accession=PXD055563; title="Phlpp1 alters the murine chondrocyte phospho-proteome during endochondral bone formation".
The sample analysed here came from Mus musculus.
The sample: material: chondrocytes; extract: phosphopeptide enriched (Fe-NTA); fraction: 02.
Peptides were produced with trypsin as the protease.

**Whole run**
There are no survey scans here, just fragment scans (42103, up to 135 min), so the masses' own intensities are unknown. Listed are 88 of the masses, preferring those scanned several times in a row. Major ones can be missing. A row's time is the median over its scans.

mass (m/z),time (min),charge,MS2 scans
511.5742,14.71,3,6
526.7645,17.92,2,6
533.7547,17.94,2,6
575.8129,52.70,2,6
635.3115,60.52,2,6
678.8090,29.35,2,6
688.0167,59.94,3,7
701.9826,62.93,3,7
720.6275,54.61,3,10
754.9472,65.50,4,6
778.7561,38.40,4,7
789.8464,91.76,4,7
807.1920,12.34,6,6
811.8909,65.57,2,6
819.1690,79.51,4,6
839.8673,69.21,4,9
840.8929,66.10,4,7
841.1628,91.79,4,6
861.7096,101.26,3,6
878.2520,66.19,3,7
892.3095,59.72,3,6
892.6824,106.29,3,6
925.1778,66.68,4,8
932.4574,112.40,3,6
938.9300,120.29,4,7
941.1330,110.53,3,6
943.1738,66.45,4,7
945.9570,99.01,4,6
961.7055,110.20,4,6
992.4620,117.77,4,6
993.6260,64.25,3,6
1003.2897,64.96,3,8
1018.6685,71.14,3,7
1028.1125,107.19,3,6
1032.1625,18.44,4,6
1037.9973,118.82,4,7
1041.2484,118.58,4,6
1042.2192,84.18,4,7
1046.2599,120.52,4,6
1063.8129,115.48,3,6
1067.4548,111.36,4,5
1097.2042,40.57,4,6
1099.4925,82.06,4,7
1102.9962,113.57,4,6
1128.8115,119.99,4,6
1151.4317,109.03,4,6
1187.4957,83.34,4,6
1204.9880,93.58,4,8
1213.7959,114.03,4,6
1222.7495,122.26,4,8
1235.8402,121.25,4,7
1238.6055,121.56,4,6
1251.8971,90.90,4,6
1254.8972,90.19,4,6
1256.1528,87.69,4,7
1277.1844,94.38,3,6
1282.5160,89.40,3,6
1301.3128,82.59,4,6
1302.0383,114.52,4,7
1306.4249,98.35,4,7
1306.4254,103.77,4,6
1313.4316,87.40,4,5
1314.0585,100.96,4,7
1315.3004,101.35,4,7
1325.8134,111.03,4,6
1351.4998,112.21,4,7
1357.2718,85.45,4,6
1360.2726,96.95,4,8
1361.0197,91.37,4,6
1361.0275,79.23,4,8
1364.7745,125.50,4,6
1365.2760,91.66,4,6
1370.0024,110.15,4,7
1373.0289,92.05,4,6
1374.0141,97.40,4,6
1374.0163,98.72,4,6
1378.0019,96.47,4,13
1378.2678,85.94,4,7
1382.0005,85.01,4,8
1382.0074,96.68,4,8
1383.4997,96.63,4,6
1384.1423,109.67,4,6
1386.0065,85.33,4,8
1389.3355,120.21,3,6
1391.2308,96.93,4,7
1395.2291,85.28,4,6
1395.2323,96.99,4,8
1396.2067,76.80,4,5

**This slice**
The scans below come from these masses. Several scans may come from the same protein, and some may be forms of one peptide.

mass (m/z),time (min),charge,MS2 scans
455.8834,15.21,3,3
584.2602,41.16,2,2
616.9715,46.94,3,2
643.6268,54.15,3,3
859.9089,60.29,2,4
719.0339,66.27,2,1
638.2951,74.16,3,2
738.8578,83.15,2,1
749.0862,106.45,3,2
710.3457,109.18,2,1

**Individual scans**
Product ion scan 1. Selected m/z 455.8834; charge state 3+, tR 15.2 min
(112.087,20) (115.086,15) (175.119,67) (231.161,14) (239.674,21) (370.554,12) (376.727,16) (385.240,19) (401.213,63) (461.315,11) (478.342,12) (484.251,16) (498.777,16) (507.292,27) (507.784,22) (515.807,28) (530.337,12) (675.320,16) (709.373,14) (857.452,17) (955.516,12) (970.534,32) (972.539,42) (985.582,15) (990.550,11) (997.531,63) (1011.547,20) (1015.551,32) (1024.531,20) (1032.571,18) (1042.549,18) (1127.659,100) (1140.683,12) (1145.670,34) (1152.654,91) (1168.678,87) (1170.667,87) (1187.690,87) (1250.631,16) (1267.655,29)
Assigned peaks:
- 175.119: y1
- 401.213: y3
- 461.315: b1
- 231.161: b1++
- 484.251: y4-H3PO4
- 530.337: b2-H3PO4
- 112.087: R-NH3 immonium
Peptide call: (tmtpro)-RS(ph)RT(ph)PER
Certainty: 80%
Alternative assignments: another sequence or form 20%
Source protein: Probable ATP-dependent RNA helicase DDX23 (Ddx23, D3Z0M9), if the peptide is right

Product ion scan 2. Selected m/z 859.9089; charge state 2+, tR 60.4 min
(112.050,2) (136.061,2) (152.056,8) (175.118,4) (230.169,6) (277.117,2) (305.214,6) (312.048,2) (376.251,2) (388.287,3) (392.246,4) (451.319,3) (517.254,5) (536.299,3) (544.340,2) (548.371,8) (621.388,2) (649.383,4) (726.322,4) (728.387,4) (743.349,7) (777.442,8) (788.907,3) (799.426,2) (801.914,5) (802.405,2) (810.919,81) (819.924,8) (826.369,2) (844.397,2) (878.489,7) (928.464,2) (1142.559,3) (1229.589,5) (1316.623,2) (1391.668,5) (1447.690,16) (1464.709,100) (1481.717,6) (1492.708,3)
Assigned peaks:
- 175.118: y1
- 392.246: b1
- 536.299: b3
- 649.383: b4
- 777.442: b5
- 878.489: b6
- 517.254: y4-H3PO4
- 743.349: y6-H3PO4
- 844.397: y7-H3PO4
- 1142.559: y10-H3PO4
- 1229.589: y11-H3PO4
- 621.388: a4
- 810.919: precursor-H3PO4++
- 305.214: whole tag
Peptide call: (tmtpro)-SSGLQTPEC(cam)LS(ph)R
Certainty: 99%
Source protein: Forkhead box protein K1 (Foxk1, P42128)

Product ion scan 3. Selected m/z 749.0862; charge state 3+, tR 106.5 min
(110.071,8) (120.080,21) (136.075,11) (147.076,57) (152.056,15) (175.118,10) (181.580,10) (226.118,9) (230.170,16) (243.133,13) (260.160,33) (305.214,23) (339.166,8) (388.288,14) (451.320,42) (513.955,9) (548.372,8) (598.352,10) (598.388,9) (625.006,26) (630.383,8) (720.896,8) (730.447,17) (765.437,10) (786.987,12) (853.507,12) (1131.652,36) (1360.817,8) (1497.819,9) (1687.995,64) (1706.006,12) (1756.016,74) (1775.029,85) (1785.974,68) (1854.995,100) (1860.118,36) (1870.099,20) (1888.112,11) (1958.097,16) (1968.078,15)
Assigned peaks:
- 147.076: y1
- 260.160: y2
- 1131.652: b4
- 1785.974: b10
- 243.133: y2-NH3
- 765.437: y11-NH3++
- 630.383: b6-H3PO4++
- 1360.817: b7-H3PO4
- 720.896: b7-H2O++
- 730.447: b8-H3PO4++
- 786.987: b9-H3PO4++
- 1687.995: b10-H3PO4
- 1775.029: b11-H3PO4
- 1854.995: b11-H2O
- 1888.112: b12-H3PO4
- 1968.078: b12-H2O
- 305.214: whole tag
Peptide call: (tmtpro)-RS(ph)AK(tmtpro)PETVIDSLLQ
Certainty: 95%
Source protein: Kinesin-like protein KIF3A (Kif3a, P28741)

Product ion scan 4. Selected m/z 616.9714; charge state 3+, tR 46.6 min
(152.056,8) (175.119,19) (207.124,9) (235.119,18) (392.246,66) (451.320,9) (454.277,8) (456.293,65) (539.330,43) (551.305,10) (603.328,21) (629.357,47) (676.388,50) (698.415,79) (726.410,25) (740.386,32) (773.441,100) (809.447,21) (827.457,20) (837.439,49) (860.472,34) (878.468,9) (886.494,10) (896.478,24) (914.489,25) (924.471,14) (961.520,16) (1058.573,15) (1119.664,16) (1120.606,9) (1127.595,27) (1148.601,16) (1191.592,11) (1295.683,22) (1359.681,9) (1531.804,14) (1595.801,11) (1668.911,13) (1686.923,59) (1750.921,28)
Assigned peaks:
- 175.119: y1
- 456.293: y4
- 603.328: y5
- 740.386: y6
- 837.439: y7
- 924.471: y8
- 392.246: b1
- 539.330: y5-CH4SO
- 676.388: y6-CH4SO
- 773.441: y7-CH4SO
- 860.472: y8-CH4SO
- 961.520: y9-CH4SO
- 1058.573: y10-CH4SO
- 1191.592: y11-H3PO4
- 1359.681: y13-H3PO4
- 629.357: b4-H3PO4
- 726.410: b5-H3PO4
- 827.457: b6-H3PO4
- 914.489: b7-H3PO4
- 1148.601: b9-H3PO4
Peptide call: (tmtpro)-SPAS(ph)PTSPHM(ox)PALR
Certainty: 98%
Source protein: SRY (sex determining region Y)-box 5 (Sox5, B2KFM9)

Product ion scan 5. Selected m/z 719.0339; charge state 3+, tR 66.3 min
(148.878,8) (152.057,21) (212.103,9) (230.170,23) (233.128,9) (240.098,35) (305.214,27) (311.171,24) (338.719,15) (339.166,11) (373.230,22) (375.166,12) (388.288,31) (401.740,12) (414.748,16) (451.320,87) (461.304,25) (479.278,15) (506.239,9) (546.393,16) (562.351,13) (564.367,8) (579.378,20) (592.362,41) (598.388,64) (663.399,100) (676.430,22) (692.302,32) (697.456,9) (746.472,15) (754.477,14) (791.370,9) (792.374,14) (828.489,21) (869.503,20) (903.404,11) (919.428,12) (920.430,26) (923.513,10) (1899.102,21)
Assigned peaks:
- 451.320: y1
- 579.378: y2
- 676.430: y3
- 338.719: y3++
- 479.278: b2
- 592.362: b3
- 663.399: b4
- 923.513: b6
- 562.351: y2-NH3
- 373.230: y4-H3PO4++
- 564.367: a3
- 375.166: internal-PYN
- 305.214: whole tag
Peptide call: (tmtpro)-SSLAPYNSSTS(ph)PQK(tmtpro)
Certainty: 85%
Alternative assignments: (tmtpro)-SSLAPYNS(ph)STSPQK(tmtpro) 5%; (tmtpro)-SSLAPYNSS(ph)TSPQK(tmtpro) 5%
The doubt is over which residue is modified.
Source protein: SRY (sex determining region Y)-box 5 (Sox5, B2KFM9)

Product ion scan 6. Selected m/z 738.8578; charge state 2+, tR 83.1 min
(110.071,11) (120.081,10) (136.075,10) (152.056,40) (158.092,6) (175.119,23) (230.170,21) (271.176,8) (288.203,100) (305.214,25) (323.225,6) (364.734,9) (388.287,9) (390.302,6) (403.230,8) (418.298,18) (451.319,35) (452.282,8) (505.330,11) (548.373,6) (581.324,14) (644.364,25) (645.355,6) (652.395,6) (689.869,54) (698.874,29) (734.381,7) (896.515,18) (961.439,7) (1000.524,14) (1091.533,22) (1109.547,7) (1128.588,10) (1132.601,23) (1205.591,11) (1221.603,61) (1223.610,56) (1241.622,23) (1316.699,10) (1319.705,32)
Assigned peaks:
- 175.119: y1
- 288.203: y2
- 403.230: y3
- 645.355: y5
- 418.298: b1
- 505.330: b2
- 158.092: y1-NH3
- 271.176: y2-NH3
- 961.439: y8-H3PO4
- 734.381: b4-H3PO4
- 1091.533: b7-H3PO4
- 390.302: a1
- 689.869: precursor-H3PO4++
- 305.214: whole tag
Peptide call: (tmtpro)-LSC(cam)S(ph)LEDLR
Certainty: 98%
Source protein: Liprin-beta-2 (Ppfibp2, O35711)

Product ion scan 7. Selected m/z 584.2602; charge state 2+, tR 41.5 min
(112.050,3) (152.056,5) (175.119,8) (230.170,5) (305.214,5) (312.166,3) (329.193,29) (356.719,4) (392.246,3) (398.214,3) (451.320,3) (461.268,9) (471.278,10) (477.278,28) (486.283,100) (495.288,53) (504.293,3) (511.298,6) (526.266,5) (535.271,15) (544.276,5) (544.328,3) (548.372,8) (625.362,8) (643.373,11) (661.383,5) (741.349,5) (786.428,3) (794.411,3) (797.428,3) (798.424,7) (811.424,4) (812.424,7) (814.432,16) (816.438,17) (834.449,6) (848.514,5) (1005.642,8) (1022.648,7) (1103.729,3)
Assigned peaks:
- 175.119: y1
- 329.193: y3
- 392.246: b1
- 312.166: y3-NH3
- 398.214: y4-H3PO4
- 511.298: y5-H3PO4
- 461.268: b2-H3PO4
- 741.349: b4-H3PO4
- 535.271: precursor-H3PO4++
- 305.214: whole tag
Peptide call: (tmtpro)-SS(ph)LS(ph)PGR
Certainty: 50%
Alternative assignments: (tmtpro)-SS(ph)IS(ph)PGR 50%
Leucine and isoleucine cannot be told apart here.
Source protein: Probable ATP-dependent RNA helicase DDX23 (Ddx23, D3Z0M9)

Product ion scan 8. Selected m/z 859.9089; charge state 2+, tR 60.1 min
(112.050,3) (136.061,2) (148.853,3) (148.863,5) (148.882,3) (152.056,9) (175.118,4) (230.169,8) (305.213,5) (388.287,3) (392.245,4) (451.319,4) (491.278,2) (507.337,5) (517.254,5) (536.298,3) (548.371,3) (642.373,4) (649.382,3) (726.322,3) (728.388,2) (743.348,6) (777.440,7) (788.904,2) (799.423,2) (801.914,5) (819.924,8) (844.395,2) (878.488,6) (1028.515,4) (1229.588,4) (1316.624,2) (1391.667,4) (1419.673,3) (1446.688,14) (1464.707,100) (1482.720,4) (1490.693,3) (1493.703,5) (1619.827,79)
Same precursor as scan 2 and at about the same time. Recurring here: that scan's b1, b3, b4, b5, b6 and y1.
Assigned peaks:
- 175.118: y1
- 392.245: b1
- 536.298: b3
- 649.382: b4
- 777.440: b5
- 878.488: b6
- 517.254: y4-H3PO4
- 743.348: y6-H3PO4
- 844.395: y7-H3PO4
- 1229.588: y11-H3PO4
- 305.213: whole tag
Peptide call: (tmtpro)-SSGLQTPEC(cam)LS(ph)R
Certainty: 90%
Source protein: Forkhead box protein K1 (Foxk1, P42128)

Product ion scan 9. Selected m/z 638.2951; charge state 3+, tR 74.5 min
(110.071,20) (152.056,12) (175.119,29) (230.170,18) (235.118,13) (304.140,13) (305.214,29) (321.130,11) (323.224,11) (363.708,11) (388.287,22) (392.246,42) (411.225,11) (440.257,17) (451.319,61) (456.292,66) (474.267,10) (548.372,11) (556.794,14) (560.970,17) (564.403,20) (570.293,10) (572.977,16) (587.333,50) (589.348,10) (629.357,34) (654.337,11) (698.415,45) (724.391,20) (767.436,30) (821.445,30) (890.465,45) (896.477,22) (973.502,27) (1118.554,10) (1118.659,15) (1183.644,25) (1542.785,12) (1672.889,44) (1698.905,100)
Against scan 4, this peptide measures about 63.97 Da heavier. The peaks in common include scan 4's b1, y1 and y4.
Assigned peaks:
- 175.119: y1
- 456.292: y4
- 587.333: y5
- 724.391: y6
- 821.445: y7
- 411.225: y7++
- 392.246: b1
- 890.465: y8-H3PO4
- 629.357: b4-H3PO4
- 110.071: H immonium
- 305.214: whole tag
Peptide call: (tmtpro)-SPAS(ph)PTS(ph)PHMPALR
Certainty: 98%
Source protein: SRY (sex determining region Y)-box 5 (Sox5, B2KFM9)

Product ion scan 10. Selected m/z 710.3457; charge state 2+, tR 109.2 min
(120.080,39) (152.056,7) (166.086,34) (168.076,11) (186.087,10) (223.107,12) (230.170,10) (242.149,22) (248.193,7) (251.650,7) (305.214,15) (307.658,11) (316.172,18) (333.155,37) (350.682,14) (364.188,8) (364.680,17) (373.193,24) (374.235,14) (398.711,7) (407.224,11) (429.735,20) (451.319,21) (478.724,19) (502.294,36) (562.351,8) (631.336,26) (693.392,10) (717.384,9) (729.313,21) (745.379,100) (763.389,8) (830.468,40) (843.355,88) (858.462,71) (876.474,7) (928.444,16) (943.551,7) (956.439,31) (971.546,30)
Assigned peaks:
- 166.086: y1
- 223.107: y2
- 729.313: b3
- 843.355: b4
- 956.439: b5
- 333.155: y3-H2O
- 502.294: b2-H3PO4
- 631.336: b3-H3PO4
- 745.379: b4-H3PO4
- 858.462: b5-H3PO4
- 971.546: b6-H3PO4
- 928.444: a5
- 186.087: internal-QG
- 242.149: internal-LQ
- 120.080: F immonium
- 305.214: whole tag
Peptide call: (tmtpro)-S(ph)QENILQGF
Certainty: 99%
Source protein: Leucine zipper protein 1 (Luzp1, Q8R4U7)

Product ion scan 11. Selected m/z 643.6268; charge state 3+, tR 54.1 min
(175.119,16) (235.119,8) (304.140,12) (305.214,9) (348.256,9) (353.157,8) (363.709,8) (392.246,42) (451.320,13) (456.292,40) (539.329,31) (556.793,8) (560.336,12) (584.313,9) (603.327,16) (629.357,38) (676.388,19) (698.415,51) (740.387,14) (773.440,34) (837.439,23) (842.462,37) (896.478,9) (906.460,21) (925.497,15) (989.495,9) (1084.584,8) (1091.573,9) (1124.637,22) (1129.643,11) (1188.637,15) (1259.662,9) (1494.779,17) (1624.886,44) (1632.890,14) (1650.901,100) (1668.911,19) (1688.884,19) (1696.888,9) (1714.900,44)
Relative to scan 4, the neutral mass is about 79.97 Da heavier. Shared peaks include that scan's b1, y1, y4, y5, y6 and y7.
Assigned peaks:
- 175.119: y1
- 456.292: y4
- 603.327: y5
- 740.387: y6
- 837.439: y7
- 392.246: b1
- 560.336: b3
- 539.329: y5-CH4SO
- 676.388: y6-CH4SO
- 773.440: y7-CH4SO
- 906.460: y8-H3PO4
- 629.357: b4-H3PO4
- 305.214: whole tag
Peptide call: (tmtpro)-SPAS(ph)PTS(ph)PHM(ox)PALR
Certainty: 95%
Source protein: SRY (sex determining region Y)-box 5 (Sox5, B2KFM9)

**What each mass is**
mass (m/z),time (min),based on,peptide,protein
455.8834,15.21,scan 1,(tmtpro)-RS(ph)RT(ph)PER (uncertain),"Ddx23, if the peptide is right"
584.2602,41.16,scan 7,(tmtpro)-SS(ph)LS(ph)PGR (I or L uncertain),Ddx23
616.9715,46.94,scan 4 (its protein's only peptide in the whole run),(tmtpro)-SPAS(ph)PTSPHM(ox)PALR,Sox5 (rests on one peptide)
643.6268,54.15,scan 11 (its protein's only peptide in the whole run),(tmtpro)-SPAS(ph)PTS(ph)PHM(ox)PALR,Sox5 (rests on one peptide)
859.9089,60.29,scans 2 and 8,(tmtpro)-SSGLQTPEC(cam)LS(ph)R,Foxk1
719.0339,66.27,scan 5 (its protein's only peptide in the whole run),(tmtpro)-SSLAPYNSSTS(ph)PQK(tmtpro) (site uncertain),Sox5 (rests on one peptide)
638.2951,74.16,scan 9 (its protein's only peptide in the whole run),(tmtpro)-SPAS(ph)PTS(ph)PHMPALR,Sox5 (rests on one peptide)
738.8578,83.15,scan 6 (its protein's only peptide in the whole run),(tmtpro)-LSC(cam)S(ph)LEDLR,Ppfibp2 (rests on one peptide)
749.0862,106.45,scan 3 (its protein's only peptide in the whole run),(tmtpro)-RS(ph)AK(tmtpro)PETVIDSLLQ,Kif3a (rests on one peptide)
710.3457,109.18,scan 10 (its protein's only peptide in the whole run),(tmtpro)-S(ph)QENILQGF,Luzp1 (rests on one peptide)

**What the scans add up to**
- Scans 4, 5, 9 and 11: 2 peptides of SRY (sex determining region Y)-box 5 (Sox5, B2KFM9). These scans cover residues 99-112 and 408-421 of its 763 residues.